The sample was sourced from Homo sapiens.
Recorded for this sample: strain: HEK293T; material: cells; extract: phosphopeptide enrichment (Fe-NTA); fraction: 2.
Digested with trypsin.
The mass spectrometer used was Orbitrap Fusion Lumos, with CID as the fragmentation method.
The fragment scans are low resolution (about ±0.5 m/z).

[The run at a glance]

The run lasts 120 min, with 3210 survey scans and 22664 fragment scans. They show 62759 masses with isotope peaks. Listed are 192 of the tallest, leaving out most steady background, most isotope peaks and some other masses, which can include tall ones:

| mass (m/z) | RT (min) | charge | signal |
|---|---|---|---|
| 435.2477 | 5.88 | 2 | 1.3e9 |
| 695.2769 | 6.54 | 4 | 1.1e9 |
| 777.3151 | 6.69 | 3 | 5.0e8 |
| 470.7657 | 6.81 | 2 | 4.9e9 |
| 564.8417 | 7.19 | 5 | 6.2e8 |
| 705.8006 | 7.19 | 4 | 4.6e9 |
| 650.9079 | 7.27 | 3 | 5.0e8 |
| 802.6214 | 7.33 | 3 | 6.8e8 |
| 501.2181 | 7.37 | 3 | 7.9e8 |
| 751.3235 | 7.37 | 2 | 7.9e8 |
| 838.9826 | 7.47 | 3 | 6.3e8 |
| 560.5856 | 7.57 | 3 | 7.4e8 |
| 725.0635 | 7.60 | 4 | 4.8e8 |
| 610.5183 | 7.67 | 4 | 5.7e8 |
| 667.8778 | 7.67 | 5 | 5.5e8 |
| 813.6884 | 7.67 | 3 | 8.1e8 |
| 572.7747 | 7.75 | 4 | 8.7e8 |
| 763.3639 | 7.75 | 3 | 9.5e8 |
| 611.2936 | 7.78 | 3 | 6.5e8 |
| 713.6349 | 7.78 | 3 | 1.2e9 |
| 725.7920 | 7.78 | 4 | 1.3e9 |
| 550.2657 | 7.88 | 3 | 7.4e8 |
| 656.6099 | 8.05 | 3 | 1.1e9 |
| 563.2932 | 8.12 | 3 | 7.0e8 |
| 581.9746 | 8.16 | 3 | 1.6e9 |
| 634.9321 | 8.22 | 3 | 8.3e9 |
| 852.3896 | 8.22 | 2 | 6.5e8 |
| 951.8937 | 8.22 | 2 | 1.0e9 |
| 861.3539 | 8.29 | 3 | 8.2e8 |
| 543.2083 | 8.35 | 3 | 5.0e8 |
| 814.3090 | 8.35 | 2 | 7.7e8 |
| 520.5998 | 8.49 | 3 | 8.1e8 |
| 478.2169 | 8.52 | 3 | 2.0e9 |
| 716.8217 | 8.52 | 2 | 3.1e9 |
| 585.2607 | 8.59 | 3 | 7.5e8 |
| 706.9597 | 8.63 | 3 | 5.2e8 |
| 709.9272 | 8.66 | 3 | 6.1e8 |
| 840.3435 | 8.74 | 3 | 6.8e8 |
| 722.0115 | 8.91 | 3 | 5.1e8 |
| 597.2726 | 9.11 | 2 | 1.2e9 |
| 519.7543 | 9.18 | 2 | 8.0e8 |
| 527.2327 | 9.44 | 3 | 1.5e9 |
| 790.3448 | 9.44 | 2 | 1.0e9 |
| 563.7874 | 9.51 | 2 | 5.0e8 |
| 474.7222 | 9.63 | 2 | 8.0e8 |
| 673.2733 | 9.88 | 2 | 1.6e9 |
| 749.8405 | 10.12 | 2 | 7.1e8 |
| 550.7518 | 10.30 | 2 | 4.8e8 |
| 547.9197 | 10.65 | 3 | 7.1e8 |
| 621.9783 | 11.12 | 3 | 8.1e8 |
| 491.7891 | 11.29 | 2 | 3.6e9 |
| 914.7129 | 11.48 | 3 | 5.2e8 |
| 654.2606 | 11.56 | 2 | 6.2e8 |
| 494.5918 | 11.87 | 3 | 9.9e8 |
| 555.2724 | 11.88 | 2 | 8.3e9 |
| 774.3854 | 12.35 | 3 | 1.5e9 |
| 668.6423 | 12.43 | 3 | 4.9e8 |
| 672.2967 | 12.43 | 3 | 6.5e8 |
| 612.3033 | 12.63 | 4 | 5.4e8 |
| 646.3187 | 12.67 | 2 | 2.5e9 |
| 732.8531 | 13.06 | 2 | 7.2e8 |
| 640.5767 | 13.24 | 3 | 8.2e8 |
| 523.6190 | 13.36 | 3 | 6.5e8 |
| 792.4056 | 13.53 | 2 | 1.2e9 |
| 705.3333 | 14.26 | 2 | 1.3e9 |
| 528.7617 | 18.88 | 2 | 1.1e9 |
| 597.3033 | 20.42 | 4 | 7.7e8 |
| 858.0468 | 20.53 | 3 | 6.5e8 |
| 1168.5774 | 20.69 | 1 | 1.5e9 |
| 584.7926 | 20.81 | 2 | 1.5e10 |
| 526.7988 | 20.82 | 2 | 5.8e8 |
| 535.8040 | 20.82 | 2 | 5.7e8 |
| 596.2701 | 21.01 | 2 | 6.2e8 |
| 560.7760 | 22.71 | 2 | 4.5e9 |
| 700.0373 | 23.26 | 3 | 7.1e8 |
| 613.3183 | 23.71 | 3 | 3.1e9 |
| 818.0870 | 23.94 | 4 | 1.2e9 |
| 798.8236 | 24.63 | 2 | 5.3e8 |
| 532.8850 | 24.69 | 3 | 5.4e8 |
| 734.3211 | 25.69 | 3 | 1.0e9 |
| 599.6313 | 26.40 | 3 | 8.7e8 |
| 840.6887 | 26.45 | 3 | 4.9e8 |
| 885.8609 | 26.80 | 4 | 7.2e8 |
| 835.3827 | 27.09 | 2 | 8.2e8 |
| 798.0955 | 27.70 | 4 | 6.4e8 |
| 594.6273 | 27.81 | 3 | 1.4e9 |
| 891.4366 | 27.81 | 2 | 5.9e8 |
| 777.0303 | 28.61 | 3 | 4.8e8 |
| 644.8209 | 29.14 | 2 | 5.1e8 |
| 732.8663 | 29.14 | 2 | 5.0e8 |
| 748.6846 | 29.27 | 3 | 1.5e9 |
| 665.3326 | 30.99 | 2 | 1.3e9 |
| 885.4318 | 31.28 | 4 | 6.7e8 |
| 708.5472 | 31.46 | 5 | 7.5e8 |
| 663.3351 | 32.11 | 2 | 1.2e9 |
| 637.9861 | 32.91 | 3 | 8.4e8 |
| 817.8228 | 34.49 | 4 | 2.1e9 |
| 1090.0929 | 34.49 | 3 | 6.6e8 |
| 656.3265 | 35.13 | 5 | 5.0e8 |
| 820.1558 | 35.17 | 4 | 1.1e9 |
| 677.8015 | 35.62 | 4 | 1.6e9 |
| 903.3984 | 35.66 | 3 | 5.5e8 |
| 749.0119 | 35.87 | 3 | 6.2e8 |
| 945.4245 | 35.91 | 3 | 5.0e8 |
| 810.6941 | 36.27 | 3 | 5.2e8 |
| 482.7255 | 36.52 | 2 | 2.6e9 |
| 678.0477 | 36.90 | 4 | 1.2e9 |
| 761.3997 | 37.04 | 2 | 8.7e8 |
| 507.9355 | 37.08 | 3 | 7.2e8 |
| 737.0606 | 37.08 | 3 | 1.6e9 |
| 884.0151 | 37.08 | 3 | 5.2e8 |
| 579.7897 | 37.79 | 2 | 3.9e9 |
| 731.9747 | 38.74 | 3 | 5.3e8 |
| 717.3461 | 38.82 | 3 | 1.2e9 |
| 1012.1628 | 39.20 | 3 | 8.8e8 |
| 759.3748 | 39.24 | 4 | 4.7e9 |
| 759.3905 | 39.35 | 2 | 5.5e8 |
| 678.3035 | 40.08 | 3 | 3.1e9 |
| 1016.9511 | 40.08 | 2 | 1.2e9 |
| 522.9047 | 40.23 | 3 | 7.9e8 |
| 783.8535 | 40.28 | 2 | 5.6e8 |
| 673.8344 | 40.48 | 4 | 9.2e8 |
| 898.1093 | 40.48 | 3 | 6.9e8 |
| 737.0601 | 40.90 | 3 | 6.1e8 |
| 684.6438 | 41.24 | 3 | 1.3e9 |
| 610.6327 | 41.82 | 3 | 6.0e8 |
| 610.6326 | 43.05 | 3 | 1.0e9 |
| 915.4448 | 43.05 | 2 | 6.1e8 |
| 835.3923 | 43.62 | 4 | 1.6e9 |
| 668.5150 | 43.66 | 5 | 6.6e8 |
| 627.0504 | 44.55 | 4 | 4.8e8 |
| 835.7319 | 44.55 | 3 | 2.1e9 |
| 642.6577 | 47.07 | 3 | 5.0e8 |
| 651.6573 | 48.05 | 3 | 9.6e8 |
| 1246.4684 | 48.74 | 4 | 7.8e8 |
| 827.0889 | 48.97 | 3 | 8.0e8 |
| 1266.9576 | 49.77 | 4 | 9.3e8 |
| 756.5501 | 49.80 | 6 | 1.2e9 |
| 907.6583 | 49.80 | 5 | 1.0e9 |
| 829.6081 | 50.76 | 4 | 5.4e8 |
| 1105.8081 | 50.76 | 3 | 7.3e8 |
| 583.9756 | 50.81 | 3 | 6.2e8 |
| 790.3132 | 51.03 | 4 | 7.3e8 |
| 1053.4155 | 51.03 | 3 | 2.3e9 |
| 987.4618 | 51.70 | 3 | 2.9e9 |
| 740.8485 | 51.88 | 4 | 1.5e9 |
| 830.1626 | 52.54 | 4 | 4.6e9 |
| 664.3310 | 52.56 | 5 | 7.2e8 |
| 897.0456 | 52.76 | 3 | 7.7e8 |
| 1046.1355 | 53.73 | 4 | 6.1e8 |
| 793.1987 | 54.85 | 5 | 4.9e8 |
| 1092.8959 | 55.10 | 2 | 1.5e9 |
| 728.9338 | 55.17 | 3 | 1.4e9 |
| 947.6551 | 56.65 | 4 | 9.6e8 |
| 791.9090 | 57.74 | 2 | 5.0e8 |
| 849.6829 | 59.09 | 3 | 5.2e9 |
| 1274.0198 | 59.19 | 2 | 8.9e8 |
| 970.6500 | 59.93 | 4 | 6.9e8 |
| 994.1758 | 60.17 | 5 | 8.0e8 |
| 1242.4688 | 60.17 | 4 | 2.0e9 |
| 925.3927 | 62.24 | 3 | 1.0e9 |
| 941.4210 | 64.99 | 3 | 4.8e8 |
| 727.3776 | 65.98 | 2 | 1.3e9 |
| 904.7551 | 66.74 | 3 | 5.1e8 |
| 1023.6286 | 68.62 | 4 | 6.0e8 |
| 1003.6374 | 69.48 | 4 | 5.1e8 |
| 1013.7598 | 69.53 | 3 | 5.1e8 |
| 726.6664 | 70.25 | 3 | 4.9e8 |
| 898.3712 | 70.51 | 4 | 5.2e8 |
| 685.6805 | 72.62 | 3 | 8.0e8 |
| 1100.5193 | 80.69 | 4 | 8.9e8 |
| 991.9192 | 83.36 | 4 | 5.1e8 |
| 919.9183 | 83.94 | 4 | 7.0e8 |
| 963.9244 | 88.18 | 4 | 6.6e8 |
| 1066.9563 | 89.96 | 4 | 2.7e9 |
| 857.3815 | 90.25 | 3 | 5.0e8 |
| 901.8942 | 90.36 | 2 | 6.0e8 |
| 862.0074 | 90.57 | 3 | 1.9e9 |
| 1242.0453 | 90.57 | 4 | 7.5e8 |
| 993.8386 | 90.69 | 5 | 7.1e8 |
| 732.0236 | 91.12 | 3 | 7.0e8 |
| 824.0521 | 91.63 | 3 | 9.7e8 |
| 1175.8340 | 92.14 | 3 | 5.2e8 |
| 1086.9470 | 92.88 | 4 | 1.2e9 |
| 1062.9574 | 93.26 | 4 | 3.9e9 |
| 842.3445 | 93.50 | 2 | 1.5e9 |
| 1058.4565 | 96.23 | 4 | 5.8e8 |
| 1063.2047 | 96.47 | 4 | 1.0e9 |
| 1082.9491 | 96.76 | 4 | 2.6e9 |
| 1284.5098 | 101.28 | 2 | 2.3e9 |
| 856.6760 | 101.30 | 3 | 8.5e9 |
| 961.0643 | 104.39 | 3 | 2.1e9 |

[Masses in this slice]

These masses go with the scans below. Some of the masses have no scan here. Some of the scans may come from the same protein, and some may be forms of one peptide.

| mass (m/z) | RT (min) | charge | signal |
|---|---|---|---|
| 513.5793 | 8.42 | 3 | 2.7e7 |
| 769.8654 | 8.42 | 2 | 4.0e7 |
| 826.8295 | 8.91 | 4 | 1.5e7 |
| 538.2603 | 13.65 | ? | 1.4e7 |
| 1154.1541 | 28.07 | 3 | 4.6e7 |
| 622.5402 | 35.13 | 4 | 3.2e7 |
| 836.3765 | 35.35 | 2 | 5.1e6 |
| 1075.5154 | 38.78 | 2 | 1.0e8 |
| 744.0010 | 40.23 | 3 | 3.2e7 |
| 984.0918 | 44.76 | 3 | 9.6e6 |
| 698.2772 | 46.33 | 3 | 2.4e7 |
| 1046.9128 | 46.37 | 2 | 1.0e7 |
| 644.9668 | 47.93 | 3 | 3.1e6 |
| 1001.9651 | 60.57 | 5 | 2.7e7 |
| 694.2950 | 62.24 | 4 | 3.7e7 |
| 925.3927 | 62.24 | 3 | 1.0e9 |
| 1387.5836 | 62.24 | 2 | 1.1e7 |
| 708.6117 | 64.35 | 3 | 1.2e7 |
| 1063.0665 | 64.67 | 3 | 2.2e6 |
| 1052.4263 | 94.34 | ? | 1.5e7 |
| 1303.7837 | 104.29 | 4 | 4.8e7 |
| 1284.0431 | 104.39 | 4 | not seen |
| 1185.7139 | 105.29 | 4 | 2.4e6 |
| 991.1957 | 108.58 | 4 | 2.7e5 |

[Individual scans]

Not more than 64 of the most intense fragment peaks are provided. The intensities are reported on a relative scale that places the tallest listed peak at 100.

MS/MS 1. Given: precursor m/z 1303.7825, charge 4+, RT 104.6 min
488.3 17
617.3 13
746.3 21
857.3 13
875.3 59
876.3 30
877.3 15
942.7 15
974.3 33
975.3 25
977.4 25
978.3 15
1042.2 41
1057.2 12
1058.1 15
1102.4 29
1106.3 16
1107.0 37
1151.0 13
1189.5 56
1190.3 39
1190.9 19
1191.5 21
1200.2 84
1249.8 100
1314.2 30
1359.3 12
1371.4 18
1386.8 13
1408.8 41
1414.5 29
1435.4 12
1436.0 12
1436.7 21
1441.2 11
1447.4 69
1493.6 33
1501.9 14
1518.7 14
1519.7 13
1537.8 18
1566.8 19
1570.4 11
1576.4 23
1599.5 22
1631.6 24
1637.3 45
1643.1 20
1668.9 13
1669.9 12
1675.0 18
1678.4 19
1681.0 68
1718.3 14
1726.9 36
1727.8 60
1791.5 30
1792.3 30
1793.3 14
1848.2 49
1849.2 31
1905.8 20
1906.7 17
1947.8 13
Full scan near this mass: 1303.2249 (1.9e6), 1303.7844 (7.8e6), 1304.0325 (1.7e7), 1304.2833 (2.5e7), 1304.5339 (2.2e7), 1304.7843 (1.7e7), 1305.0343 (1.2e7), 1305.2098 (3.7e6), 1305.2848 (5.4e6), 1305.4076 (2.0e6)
Peak annotations:
y(4) 488.3
y(5) +E 617.3
y(6) +E 746.3
y(7) +E 875.3
y(8) +V 974.3
y(9) +Q 1102.4
y(10) +S 1189.5
y(13) +DTL 1518.7
y(14) +L 1631.6
b(12) 2+ 977.4
b(13) 2+ +E 1042.2
b(14) 2+ +E 1106.3
b(19) 2+ 1371.4
b(20) 2+ +E 1436.0
b(25) 2+ 1726.9
b(26) 2+ +E 1791.5
y(7)-H2O 857.3
b(17)-H3PO4 2+ 1200.2
b(23)-H3PO4 2+ 1570.4
y(7) iso1 876.3
y(8) iso1 975.3
y(10) iso1 1190.3
y(13) iso1 1519.7
Top hit: (tmt)-DK(tmt)QEDS(ph)S(ph)DDDEAEEGEVEDENSS(ph)DVELDTLSQVEEESLLR
Confidence: toss-up
Also possible: (tmt)-DK(tmt)QEDS(ph)S(ph)DDDEAEEGEVEDENS(ph)SDVELDTLSQVEEESLLR (toss-up)

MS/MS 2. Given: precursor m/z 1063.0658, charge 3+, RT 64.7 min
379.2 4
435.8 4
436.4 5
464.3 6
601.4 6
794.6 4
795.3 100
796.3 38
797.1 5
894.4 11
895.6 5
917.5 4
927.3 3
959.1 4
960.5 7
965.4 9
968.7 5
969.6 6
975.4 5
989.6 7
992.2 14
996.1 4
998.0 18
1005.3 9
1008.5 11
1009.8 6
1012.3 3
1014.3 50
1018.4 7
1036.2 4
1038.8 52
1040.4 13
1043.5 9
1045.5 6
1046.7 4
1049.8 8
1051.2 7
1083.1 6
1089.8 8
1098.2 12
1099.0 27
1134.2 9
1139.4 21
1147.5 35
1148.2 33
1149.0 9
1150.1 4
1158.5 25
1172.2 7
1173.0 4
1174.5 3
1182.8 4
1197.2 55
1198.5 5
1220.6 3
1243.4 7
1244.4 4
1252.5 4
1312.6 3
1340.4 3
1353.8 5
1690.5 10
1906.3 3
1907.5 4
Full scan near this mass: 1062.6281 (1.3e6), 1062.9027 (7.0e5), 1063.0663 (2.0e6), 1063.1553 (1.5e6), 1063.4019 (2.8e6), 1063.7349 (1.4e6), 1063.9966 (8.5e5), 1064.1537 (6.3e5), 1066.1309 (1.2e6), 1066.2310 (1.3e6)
Peak annotations:
y(4) 464.3
y(7) +PSF 795.3
y(8) +V 894.4
y(17) 2+ 1008.5
b(8) 1043.5
b(10) +EA 1243.4
b(16) 2+ 1018.4
b(17) 2+ +E 1083.1
b(18) 2+ +E 1147.5
b(19) 2+ +V 1197.2
y(9)-H2O 1005.3
b(11)-H3PO4 1312.6
b(16)-H3PO4 2+ 969.6
b(18)-H3PO4 2+ 1098.2
b(19)-H3PO4 2+ 1148.2
y(7) iso1 796.3
y(8) iso1 895.6
b(10) iso1 1244.4
Top hit: (tmt)-EQGSS(ph)SSAEAS(ph)GT(ph)EEEEEVPSFTMGR
Confidence: long shot
Also possible: (tmt)-EQGS(ph)SSSAEAS(ph)GT(ph)EEEEEVPSFTMGR (long shot); (tmt)-EQGSSS(ph)SAEAS(ph)GT(ph)EEEEEVPSFTMGR (long shot); (tmt)-EQGSSSS(ph)AEAS(ph)GT(ph)EEEEEVPSFTMGR (long shot)

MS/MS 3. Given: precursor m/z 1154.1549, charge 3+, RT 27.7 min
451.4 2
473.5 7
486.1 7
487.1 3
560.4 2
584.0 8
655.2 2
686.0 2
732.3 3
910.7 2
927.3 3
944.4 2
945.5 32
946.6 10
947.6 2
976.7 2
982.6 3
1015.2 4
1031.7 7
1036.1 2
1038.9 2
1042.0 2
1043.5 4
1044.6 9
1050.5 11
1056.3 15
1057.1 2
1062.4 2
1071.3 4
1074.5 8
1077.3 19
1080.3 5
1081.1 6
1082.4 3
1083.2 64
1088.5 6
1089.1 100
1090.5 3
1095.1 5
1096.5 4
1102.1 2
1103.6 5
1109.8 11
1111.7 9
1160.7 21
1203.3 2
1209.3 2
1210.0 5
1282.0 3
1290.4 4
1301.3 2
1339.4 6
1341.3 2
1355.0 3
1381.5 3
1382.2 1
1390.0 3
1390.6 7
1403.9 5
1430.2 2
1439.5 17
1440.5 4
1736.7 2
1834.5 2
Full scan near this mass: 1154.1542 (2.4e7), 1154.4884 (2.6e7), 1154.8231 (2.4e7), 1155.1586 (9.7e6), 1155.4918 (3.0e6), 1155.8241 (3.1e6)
Peak annotations: no ion series assigned
Top hit: no confident match

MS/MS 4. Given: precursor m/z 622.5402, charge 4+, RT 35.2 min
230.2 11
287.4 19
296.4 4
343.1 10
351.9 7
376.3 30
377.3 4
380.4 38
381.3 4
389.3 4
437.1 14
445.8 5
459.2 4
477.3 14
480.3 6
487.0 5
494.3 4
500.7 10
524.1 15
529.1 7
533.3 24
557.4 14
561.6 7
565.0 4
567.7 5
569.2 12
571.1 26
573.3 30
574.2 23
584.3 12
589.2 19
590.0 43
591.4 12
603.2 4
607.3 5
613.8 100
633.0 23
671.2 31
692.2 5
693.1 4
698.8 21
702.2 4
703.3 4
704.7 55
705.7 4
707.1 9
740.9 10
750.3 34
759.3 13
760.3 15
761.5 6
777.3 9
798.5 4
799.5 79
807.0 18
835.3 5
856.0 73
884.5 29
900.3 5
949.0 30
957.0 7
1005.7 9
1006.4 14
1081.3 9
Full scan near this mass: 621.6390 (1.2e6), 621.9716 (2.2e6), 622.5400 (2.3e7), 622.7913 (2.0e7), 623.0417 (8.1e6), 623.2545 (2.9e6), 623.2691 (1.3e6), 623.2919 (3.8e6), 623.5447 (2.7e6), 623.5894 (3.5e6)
Peak annotations:
y(1) +K(tmt) 376.3
y(2) +T 477.3
y(3) +N 591.4
y(3) 2+ 296.4
y(5) +GE 777.3
y(5) 2+ 389.3
y(6) 2+ +I 445.8
b(10) 2+ 799.5
b(10) 3+ 533.3
b(11) 2+ +I 856.0
b(11) 3+ 571.1
b(12) 2+ +G 884.5
b(12) 3+ 590.0
b(13) 2+ +E 949.0
b(13) 3+ 633.0
b(14) 3+ +N 671.2
b(15) 3+ +T 704.7
y(5)-H2O 759.3
b(9)-H2O 2+ 740.9
b(11)-H3PO4 2+ 807.0
b(12)-H3PO4 2+ 835.3
b(14)-H3PO4 2+ 957.0
y(11)-H3PO4 2+ or y(10) 2+ 707.1
b(9) 2+ or b(10)-H3PO4 2+ 750.3
y(1) iso1 377.3
Top hit: (tmt)-TRS(ph)RS(ph)PES(ph)QVIGENTK(tmt)
Confidence: toss-up
Also possible: (tmt)-T(ph)RSRS(ph)PES(ph)QVIGENTK(tmt) (long shot); (tmt)-T(ph)RS(ph)RS(ph)PESQVIGENTK(tmt) (long shot)

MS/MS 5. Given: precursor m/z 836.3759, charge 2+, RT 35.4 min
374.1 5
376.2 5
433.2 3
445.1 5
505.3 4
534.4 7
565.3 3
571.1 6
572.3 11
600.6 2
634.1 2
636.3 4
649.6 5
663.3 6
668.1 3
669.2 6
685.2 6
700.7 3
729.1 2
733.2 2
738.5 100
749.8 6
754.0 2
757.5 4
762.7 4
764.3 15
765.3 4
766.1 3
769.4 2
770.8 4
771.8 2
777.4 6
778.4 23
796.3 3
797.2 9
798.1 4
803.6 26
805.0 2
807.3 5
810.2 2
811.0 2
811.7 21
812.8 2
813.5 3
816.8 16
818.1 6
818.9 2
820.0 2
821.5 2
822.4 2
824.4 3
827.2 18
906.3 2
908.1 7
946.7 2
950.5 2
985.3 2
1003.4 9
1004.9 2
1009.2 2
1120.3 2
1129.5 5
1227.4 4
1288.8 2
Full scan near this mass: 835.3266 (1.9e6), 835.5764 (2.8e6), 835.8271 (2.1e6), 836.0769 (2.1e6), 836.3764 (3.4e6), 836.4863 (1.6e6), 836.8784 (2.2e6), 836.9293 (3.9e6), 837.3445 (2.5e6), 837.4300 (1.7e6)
Peak annotations:
y(1) +K(tmt) 376.2
y(2) +G 433.2
y(3) +T 534.4
y(4) +E 663.3
y(5) +T 764.3
y(8) +PAA 1003.4
y(10) +GS(ph) 1227.4
b(3) +(ac)-MEA 374.1
b(4) +A 445.1
b(6) +GS(ph) 669.2
b(9) +PAA 908.1
b(10) +T 1009.2
y(10)-H3PO4 1129.5
b(6)-H3PO4 571.1
b(7)-H3PO4 668.1
b(9)-H3PO4 810.2
prec-H2O 2+ 827.2
y(5) iso1 765.3
Top hit: (ac)-MEAAGS(ph)PAATETGK(tmt)
Confidence: near certain
Also possible: none

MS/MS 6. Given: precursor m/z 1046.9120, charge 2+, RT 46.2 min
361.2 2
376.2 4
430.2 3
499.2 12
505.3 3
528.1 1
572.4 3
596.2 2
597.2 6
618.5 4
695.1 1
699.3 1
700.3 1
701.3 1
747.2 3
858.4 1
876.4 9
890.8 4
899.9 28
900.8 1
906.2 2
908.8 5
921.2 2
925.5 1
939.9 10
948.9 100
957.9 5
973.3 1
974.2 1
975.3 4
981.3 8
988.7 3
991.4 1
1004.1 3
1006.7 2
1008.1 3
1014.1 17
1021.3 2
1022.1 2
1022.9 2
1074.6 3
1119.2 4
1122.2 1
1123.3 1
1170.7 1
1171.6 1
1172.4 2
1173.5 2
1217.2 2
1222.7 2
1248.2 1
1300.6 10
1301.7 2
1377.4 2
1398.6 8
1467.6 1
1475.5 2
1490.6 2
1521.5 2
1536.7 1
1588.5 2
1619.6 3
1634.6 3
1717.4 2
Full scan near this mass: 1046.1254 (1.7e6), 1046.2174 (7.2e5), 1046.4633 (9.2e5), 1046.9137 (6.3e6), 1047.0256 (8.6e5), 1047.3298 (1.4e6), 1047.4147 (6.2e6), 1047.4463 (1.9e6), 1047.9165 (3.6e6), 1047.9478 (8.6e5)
Peak annotations:
y(1) +K(tmt) 376.2
y(2) +E 505.3
y(3) +I 618.5
y(5) +EE 876.4
y(9) 1398.6
b(5) 921.2
b(10) 1588.5
b(11) +E 1717.4
y(7)-H3PO4 1074.6
y(9)-H3PO4 1300.6
y(10)-H3PO4 1467.6
y(11)-H3PO4 1634.6
b(2)-H3PO4 430.2
b(3)-H3PO4 597.2
b(7)-H3PO4 1119.2
b(9)-H3PO4 1377.4
b(10)-H3PO4 1490.6
b(11)-H3PO4 1619.6
y(9)-H3PO4 iso1 1301.7
Top hit: (tmt)-MS(ph)S(ph)PET(ph)DEEIEK(tmt)
Confidence: near certain
Also possible: none

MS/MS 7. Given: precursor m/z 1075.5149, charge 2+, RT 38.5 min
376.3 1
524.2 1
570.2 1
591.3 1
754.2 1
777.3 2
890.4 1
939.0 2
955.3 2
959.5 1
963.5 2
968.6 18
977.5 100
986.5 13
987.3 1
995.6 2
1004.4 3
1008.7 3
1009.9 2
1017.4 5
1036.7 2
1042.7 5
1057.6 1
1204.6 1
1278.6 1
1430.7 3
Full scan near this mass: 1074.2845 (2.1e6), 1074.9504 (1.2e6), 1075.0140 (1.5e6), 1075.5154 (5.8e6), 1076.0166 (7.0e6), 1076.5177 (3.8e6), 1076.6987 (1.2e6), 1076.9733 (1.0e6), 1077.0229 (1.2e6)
Peak annotations:
y(1) +K(tmt) 376.3
y(3) +NT 591.3
y(5) +GE 777.3
Top hit: (tmt)-S(ph)RS(ph)PESQVIGENTK(tmt)
Confidence: likely
Also possible: (tmt)-SRS(ph)PES(ph)QVIGENTK(tmt) (long shot)

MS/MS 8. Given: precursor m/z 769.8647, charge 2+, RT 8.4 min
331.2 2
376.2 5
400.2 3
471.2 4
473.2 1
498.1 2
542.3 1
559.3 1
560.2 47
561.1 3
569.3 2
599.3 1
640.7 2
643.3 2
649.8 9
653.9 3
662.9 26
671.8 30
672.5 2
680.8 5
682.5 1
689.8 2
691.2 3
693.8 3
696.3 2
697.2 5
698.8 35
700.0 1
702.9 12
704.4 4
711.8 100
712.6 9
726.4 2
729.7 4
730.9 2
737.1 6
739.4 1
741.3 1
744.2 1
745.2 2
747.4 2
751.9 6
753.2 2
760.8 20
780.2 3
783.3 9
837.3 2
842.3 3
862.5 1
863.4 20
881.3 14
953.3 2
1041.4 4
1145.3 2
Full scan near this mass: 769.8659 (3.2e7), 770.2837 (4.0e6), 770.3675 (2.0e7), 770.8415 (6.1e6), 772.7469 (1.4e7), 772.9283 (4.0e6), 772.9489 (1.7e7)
Peak annotations:
y(1) +K(tmt) 376.2
y(3) +PS 560.2
y(5) +TT(ph) 842.3
y(7) +AQ 1041.4
b(4) 697.2
y(4)-H3PO4 643.3
y(5)-H3PO4 744.2
b(2)-H3PO4 400.2
b(3)-H3PO4 471.2
b(5)-H2O 780.2
b(6)-H3PO4 881.3
prec-H2O 2+ 760.8
y(3) iso1 561.1
Top hit: (tmt)-TS(ph)AQTT(ph)PSK(tmt)
Confidence: very likely
Also possible: none

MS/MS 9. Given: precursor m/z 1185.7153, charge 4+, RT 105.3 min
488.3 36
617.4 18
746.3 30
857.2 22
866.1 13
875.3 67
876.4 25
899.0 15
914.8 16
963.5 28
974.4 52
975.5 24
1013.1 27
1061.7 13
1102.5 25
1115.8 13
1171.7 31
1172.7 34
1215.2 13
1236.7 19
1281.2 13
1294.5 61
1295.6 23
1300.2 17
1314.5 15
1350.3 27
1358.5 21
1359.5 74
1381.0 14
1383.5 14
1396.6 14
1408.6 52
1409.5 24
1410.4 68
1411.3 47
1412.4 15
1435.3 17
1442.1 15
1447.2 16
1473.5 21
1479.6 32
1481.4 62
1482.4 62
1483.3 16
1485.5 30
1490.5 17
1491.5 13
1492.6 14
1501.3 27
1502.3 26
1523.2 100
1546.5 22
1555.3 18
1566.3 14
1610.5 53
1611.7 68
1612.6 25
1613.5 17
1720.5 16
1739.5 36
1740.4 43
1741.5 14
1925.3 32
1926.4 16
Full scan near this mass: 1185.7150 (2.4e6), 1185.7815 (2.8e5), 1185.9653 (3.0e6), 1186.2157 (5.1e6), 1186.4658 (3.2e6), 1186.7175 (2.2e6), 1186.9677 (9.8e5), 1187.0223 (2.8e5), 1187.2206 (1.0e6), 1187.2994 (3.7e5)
Peak annotations:
y(4) 488.3
y(5) +E 617.4
y(6) +E 746.3
y(7) +E 875.3
y(8) +V 974.4
y(9) +Q 1102.5
y(20) 2+ 1171.7
y(21) 2+ +E 1236.7
y(22) 2+ +D 1294.5
y(23) 2+ +E 1358.5
y(24) 2+ +V 1408.6
y(26) 2+ +GE 1501.3
b(8) 1281.2
b(9) +E 1410.4
b(10) +A 1481.4
b(11) +E 1610.5
b(12) +E 1739.5
b(13) 2+ +G 899.0
b(20) 2+ 1300.2
b(23) 2+ +S(ph)DV 1490.5
b(24) 2+ +E 1555.3
b(25) 2+ +L 1611.7
b(21) 2+ or b(10)-H3PO4 1383.5
y(26)-NH3 2+ or y(26)-H2O 2+ 1492.6
y(7) iso1 876.4
y(8) iso1 975.5
b(9) iso1 1411.3
b(10) iso1 1482.4
b(12) iso1 1740.4
Top hit: (tmt)-QEDS(ph)S(ph)DDDEAEEGEVEDENSS(ph)DVELDTLSQVEEESLLR
Confidence: long shot
Also possible: (tmt)-QEDS(ph)S(ph)DDDEAEEGEVEDENS(ph)SDVELDTLSQVEEESLLR (long shot); (tmt)-QEDS(ph)S(ph)DDDEAEEGEVEDENSSDVELDTLS(ph)QVEEESLLR (long shot); (tmt)-QEDS(ph)S(ph)DDDEAEEGEVEDENSSDVELDT(ph)LSQVEEESLLR (long shot)

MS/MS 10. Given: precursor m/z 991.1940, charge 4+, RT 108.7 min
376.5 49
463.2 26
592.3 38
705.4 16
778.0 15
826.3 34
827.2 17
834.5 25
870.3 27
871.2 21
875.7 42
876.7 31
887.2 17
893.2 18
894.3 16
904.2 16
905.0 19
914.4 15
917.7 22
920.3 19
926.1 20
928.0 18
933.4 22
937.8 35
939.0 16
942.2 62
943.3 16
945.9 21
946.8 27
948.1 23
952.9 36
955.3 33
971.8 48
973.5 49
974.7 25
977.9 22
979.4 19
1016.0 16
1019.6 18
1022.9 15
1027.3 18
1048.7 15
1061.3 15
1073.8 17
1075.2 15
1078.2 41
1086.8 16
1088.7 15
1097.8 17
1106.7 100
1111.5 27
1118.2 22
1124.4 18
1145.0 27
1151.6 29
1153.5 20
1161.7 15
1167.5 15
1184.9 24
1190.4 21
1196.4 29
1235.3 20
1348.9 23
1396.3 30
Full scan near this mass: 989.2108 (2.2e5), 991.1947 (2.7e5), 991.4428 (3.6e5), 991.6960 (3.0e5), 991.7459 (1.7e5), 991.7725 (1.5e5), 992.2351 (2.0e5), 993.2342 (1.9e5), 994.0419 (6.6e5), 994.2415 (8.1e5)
Peak annotations:
y(1) +K(tmt) 376.5
y(2) +S 463.2
y(3) +E 592.3
y(4) +I 705.4
y(5) +E 834.5
y(8) +GDF 1153.5
y(18) 2+ 1106.7
y(20) 2+ +GV 1184.9
b(15) 2+ 955.3
b(8)-H3PO4 1151.6
b(15)-H2O 2+ 945.9
b(23)-H2O 2+ 1396.3
y(17) 2+ or b(17) 2+ 1078.2
b(22) 2+ or y(23)-NH3 2+ 1348.9
Top hit: (tmt)-VNES(ph)TES(ph)LTDEGVGTDMNEGQLLGDFEIESK(tmt)
Confidence: long shot
Also possible: (tmt)-VNEST(ph)ES(ph)LTDEGVGTDMNEGQLLGDFEIESK(tmt) (long shot); (tmt)-VNES(ph)TESLT(ph)DEGVGTDMNEGQLLGDFEIESK(tmt) (long shot); (tmt)-VNES(ph)T(ph)ESLTDEGVGTDMNEGQLLGDFEIESK(tmt) (long shot)

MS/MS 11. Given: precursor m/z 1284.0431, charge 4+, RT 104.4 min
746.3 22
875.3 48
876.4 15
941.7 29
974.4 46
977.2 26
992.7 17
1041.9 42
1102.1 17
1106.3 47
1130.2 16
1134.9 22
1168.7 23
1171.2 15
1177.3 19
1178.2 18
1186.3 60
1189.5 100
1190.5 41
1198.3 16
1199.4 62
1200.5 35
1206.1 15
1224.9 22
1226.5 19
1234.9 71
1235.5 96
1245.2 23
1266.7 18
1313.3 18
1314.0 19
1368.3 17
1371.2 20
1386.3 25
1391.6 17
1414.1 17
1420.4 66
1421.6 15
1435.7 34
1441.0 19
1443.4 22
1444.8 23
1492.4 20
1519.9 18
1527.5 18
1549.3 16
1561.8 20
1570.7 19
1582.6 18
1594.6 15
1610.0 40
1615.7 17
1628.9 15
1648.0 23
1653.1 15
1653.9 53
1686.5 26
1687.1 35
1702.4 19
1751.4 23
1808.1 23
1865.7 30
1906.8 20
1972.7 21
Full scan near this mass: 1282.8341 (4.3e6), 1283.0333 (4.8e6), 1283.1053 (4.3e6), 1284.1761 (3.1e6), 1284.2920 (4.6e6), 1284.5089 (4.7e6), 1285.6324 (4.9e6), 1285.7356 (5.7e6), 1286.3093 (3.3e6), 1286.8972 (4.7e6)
Peak annotations:
y(6) 746.3
y(7) +E 875.3
y(8) +V 974.4
y(10) +SQ 1189.5
y(24) 2+ 1368.3
b(12) 2+ 977.2
b(13) 2+ +E 1041.9
b(14) 2+ +E 1106.3
b(15) 2+ +G 1134.9
b(16) 2+ +E 1199.4
b(19) 2+ +VED 1371.2
b(20) 2+ +E 1435.7
b(21) 2+ +N 1492.4
b(25) 2+ 1687.1
b(26) 2+ +E 1751.4
b(27) 2+ +L 1808.1
b(30) 2+ +DTL 1972.7
b(21)-H3PO4 2+ 1443.4
b(23)-H2O 2+ 1570.7
b(26)-H3PO4 2+ 1702.4
b(29)-H2O 2+ 1906.8
b(28) 2+ or b(11)-NH3 1865.7
y(7) iso1 876.4
y(10) iso1 1190.5
Top hit: (tmt)-DK(tmt)QEDS(ph)S(ph)DDDEAEEGEVEDENSSDVELDTLSQVEEESLLR with an M+1 precursor
Confidence: very likely
Also possible: (tmt)-DK(tmt)QEDS(ph)S(ph)DDDEAEEGEVEDEN(deam)SSDVELDTLSQVEEESLLR (long shot)

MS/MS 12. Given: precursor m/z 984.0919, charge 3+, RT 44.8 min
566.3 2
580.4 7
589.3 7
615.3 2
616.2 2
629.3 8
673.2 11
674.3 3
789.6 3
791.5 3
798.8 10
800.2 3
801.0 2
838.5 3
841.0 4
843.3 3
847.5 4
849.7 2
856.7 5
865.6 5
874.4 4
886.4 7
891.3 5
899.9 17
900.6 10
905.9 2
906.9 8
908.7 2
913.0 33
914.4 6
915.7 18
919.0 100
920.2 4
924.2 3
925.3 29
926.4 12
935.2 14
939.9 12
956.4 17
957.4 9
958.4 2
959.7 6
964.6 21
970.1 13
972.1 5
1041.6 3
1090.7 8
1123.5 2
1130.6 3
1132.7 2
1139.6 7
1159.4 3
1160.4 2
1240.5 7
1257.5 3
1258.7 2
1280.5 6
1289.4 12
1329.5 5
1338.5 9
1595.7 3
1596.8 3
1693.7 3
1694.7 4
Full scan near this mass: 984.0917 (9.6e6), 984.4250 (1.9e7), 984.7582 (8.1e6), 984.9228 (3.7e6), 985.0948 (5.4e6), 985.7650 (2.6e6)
Peak annotations:
y(5) 616.2
y(6) +G 673.2
y(9) +PGE 956.4
y(10) +S(ph) 1123.5
y(15) 1596.8
y(15) 2+ 798.8
y(16) +P 1693.7
y(16) 2+ 847.5
y(18) 2+ +PH 964.6
b(3) +(tmt)-TEE 589.3
b(9) 1257.5
b(13) 2+ 800.2
b(15) 2+ +VE 914.4
b(19) 2+ 1139.6
b(22) 2+ +GPQ 1280.5
b(23) 2+ +D 1338.5
y(16)-H3PO4 1595.7
y(22)-H3PO4 2+ 1132.7
b(7)-H3PO4 925.3
b(9)-H3PO4 2+ 580.4
b(15)-H3PO4 2+ 865.6
b(19)-H3PO4 2+ 1090.7
b(23)-H3PO4 2+ 1289.4
y(17) 2+ or y(18)-H3PO4 2+ 915.7
y(6) iso1 674.3
b(7)-H3PO4 iso1 926.4
y(9) iso1 957.4
b(9) iso1 1258.7
y(16) iso1 1694.7
Top hit: (tmt)-TEEPLGS(ph)PHPSGTVES(ph)PGEGPQDTR
Confidence: near certain
Also possible: none

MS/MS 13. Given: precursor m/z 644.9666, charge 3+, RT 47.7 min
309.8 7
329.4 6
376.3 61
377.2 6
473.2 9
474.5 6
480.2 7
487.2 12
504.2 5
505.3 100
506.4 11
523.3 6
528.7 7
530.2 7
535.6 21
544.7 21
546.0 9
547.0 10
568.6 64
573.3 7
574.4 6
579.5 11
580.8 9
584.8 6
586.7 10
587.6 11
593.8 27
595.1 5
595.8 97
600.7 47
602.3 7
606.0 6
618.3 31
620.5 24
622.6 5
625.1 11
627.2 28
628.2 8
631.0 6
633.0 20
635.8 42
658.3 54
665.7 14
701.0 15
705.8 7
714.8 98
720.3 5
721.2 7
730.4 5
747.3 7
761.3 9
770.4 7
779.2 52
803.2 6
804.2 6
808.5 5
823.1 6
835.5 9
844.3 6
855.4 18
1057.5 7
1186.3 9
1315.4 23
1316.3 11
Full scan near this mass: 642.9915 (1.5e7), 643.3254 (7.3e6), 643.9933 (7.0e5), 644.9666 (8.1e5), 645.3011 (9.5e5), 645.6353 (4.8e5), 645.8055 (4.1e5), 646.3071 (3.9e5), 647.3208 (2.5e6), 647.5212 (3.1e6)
Against scan 6, this peptide measures about 159.93 Da lighter. The peaks in common include that scan's y(1), y(2) and y(3). Moved by the same mass: scan 6's b(5) to 761.3.
Peak annotations:
y(1) +K(tmt) 376.3
y(2) +E 505.3
y(3) +I 618.3
y(3) 2+ 309.8
y(4) +E 747.3
y(7) 2+ +T(ph)DE 586.7
b(5) 761.3
b(7) +T(ph)D 1057.5
b(8) +E 1186.3
b(8) 2+ 593.8
b(9) +E 1315.4
b(9) 2+ 658.3
b(10) 2+ +I 714.8
b(11) 2+ +E 779.2
y(8)-H3PO4 2+ 602.3
b(6)-H3PO4 844.3
b(7)-H3PO4 2+ 480.2
b(8)-H3PO4 2+ 544.7
b(8)-H2O 2+ 584.8
b(10)-H3PO4 2+ 665.7
b(10)-H2O 2+ 705.8
b(11)-H2O 2+ 770.4
y(2)-H2O or y(6)-H2O 2+ 487.2
y(1) iso1 377.2
y(2) iso1 506.4
b(9) iso1 1316.3
Top hit: (tmt)-MSSPET(ph)DEEIEK(tmt)
Confidence: likely
Also possible: (tmt)-MSS(ph)PETDEEIEK(tmt) (long shot)

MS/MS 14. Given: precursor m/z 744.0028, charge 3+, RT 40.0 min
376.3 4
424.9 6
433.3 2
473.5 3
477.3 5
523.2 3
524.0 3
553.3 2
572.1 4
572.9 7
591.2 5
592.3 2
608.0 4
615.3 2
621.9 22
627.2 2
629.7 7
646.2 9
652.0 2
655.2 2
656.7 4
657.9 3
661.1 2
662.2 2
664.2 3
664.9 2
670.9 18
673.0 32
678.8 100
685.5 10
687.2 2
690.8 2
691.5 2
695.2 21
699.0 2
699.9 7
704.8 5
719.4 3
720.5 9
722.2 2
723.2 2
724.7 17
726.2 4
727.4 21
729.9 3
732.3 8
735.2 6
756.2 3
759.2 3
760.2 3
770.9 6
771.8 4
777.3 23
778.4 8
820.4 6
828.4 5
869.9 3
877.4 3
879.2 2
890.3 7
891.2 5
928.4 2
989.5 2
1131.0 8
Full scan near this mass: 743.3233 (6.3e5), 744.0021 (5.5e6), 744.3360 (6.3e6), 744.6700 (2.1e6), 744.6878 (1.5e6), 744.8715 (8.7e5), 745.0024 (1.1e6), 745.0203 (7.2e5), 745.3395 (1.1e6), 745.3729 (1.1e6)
Peak annotations:
y(1) +K(tmt) 376.3
y(2) +T 477.3
y(3) +N 591.2
y(4) +E 720.5
y(5) +G 777.3
y(6) +I 890.3
y(7) +V 989.5
b(8) 2+ 670.9
b(9) 2+ +I 727.4
b(11) 2+ +GE 820.4
b(12) 2+ +N 877.4
b(7)-H3PO4 2+ 572.1
b(8)-H3PO4 2+ 621.9
b(9)-H3PO4 2+ 678.8
b(12)-H3PO4 2+ 828.4
y(3) iso1 592.3
y(5) iso1 778.4
y(6) iso1 891.2
Top hit: (tmt)-S(ph)RS(ph)PES(ph)QVIGENTK(tmt)
Confidence: very likely
Also possible: none

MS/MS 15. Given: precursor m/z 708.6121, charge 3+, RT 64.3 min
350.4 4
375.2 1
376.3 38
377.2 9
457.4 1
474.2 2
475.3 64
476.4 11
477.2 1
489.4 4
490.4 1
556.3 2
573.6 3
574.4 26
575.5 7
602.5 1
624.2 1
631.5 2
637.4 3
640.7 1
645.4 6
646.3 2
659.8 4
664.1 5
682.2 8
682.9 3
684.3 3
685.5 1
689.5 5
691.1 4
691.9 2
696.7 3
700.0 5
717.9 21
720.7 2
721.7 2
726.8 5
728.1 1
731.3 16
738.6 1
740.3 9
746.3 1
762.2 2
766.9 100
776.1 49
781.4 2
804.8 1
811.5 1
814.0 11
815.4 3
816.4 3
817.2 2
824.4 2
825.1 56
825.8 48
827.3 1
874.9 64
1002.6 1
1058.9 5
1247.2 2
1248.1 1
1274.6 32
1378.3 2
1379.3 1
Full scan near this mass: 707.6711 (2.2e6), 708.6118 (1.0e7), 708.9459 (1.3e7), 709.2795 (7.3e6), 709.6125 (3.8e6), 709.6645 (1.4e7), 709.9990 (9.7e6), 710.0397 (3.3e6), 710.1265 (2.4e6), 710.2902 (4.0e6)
Peak annotations:
y(1) +K(tmt) 376.3
y(2) +V 475.3
y(3) +V 574.4
y(4) +A 645.4
b(10) 2+ 689.5
b(11) 2+ +T 740.3
b(13) 2+ +AV 825.1
b(14) 2+ +V 874.9
y(3)-H2O 556.3
b(11)-H3PO4 2+ 691.1
b(11)-H2O 2+ 731.3
b(12)-H3PO4 2+ 726.8
b(12)-H2O 2+ 766.9
b(12) 2+ or b(13)-H3PO4 2+ 776.1
y(1) iso1 377.2
y(2) iso1 476.4
y(4) iso1 646.3
Top hit: (ac)-S(ph)DQDHS(ph)MDEMTAVVK(tmt)
Confidence: very likely
Also possible: none

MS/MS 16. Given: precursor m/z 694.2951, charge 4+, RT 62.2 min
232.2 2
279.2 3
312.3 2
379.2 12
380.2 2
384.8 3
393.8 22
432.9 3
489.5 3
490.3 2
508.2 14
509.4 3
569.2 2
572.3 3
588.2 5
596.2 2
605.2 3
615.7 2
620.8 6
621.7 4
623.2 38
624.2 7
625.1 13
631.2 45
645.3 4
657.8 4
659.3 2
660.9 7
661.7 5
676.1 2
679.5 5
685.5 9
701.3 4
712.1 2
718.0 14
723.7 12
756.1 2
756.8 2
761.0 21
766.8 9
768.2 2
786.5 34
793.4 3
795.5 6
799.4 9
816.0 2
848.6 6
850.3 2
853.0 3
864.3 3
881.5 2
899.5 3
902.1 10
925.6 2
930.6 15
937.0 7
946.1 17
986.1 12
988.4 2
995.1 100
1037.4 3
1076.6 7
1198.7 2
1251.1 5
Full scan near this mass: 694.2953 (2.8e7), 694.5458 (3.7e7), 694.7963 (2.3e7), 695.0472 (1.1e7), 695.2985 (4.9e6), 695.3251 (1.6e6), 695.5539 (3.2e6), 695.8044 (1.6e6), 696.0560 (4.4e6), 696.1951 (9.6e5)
Peak annotations:
y(2) +GR 232.2
y(3) +F 379.2
y(4) +E 508.2
y(5) +D 623.2
y(6) +Y 786.5
y(6) 2+ 393.8
y(12) 2+ 756.8
y(14) 2+ +ER 899.5
y(16) 2+ +YI 1037.4
b(3) +(tmt)-ENV 572.3
b(4) +E 701.3
b(5) +Y 864.3
b(10) 2+ 761.0
b(12) 2+ +S(ph)D 902.1
b(13) 2+ +G 930.6
b(14) 2+ +E 995.1
b(15) 2+ +Y 1076.6
b(17) 2+ +DE 1198.7
b(11)-H3PO4 2+ 795.5
b(12)-H3PO4 2+ 853.0
b(13)-H3PO4 2+ 881.5
b(14)-H3PO4 2+ 946.1
b(14)-H2O 2+ 986.1
y(3) iso1 380.2
y(4) iso1 509.4
y(5) iso1 624.2
Top hit: (tmt)-ENVEYIEREES(ph)DGEYDEFGR
Confidence: near certain
Also possible: none

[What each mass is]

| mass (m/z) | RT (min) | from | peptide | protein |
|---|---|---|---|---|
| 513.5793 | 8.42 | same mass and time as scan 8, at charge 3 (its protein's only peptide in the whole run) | (tmt)-TS(ph)AQTT(ph)PSK(tmt) | CEP43 (rests on one peptide) |
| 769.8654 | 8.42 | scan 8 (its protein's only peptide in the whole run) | (tmt)-TS(ph)AQTT(ph)PSK(tmt) | CEP43 (rests on one peptide) |
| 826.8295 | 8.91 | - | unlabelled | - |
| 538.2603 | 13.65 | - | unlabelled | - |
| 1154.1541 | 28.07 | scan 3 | unlabelled | - |
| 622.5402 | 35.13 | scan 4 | (tmt)-TRS(ph)RS(ph)PES(ph)QVIGENTK(tmt) (site uncertain) | ZRANB2 |
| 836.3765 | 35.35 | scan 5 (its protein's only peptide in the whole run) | (ac)-MEAAGS(ph)PAATETGK(tmt) | PYM1 (rests on one peptide) |
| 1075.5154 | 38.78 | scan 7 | (tmt)-S(ph)RS(ph)PESQVIGENTK(tmt) (site uncertain) | ZRANB2 |
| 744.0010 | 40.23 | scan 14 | (tmt)-S(ph)RS(ph)PES(ph)QVIGENTK(tmt) | ZRANB2 |
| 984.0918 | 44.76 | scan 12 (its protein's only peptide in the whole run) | (tmt)-TEEPLGS(ph)PHPSGTVES(ph)PGEGPQDTR | ZNF446 (rests on one peptide) |
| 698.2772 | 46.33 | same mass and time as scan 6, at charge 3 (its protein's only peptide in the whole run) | (tmt)-MS(ph)S(ph)PET(ph)DEEIEK(tmt) | ABRAXAS1 (rests on one peptide) |
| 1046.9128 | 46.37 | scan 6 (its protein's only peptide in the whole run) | (tmt)-MS(ph)S(ph)PET(ph)DEEIEK(tmt) | ABRAXAS1 (rests on one peptide) |
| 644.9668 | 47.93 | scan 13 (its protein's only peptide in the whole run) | (tmt)-MSSPET(ph)DEEIEK(tmt) (site uncertain) | ABRAXAS1 (rests on one peptide) |
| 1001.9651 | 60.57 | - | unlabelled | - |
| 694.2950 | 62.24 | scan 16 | (tmt)-ENVEYIEREES(ph)DGEYDEFGR | ZRANB2 (or a close relative) |
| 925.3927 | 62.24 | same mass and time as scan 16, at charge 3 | (tmt)-ENVEYIEREES(ph)DGEYDEFGR | ZRANB2 (or a close relative) |
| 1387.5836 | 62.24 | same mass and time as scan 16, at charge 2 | (tmt)-ENVEYIEREES(ph)DGEYDEFGR | ZRANB2 (or a close relative) |
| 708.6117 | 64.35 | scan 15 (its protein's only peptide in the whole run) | (ac)-S(ph)DQDHS(ph)MDEMTAVVK(tmt) | SP1 (rests on one peptide) |
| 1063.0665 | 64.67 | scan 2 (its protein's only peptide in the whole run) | (tmt)-EQGSS(ph)SSAEAS(ph)GT(ph)EEEEEVPSFTMGR (only a guess) | PRKRIP1, if the peptide is right (rests on one peptide) |
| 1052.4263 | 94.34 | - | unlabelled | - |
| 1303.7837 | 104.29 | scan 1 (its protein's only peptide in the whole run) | (tmt)-DK(tmt)QEDS(ph)S(ph)DDDEAEEGEVEDENSS(ph)DVELDTLSQVEEESLLR (site uncertain) | NCBP3 (rests on one peptide) |
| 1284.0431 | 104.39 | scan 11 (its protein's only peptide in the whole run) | (tmt)-DK(tmt)QEDS(ph)S(ph)DDDEAEEGEVEDENSSDVELDTLSQVEEESLLR with an M+1 precursor | NCBP3 (rests on one peptide) |
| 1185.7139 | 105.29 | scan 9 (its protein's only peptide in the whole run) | (tmt)-QEDS(ph)S(ph)DDDEAEEGEVEDENSS(ph)DVELDTLSQVEEESLLR (only a guess) | NCBP3, if the peptide is right (rests on one peptide) |
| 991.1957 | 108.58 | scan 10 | (tmt)-VNES(ph)TES(ph)LTDEGVGTDMNEGQLLGDFEIESK(tmt) (only a guess) | AKAP13, if the peptide is right |

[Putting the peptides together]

- Scans 4, 7, 14 and 16: 3 peptides of Isoform 2 of Zinc finger Ran-binding domain-containing protein 2 (ZRANB2, O95218-2). These scans cover residues 110-129 and 303-318 of its 320 residues. 1 of the peptides could also come from a close relative.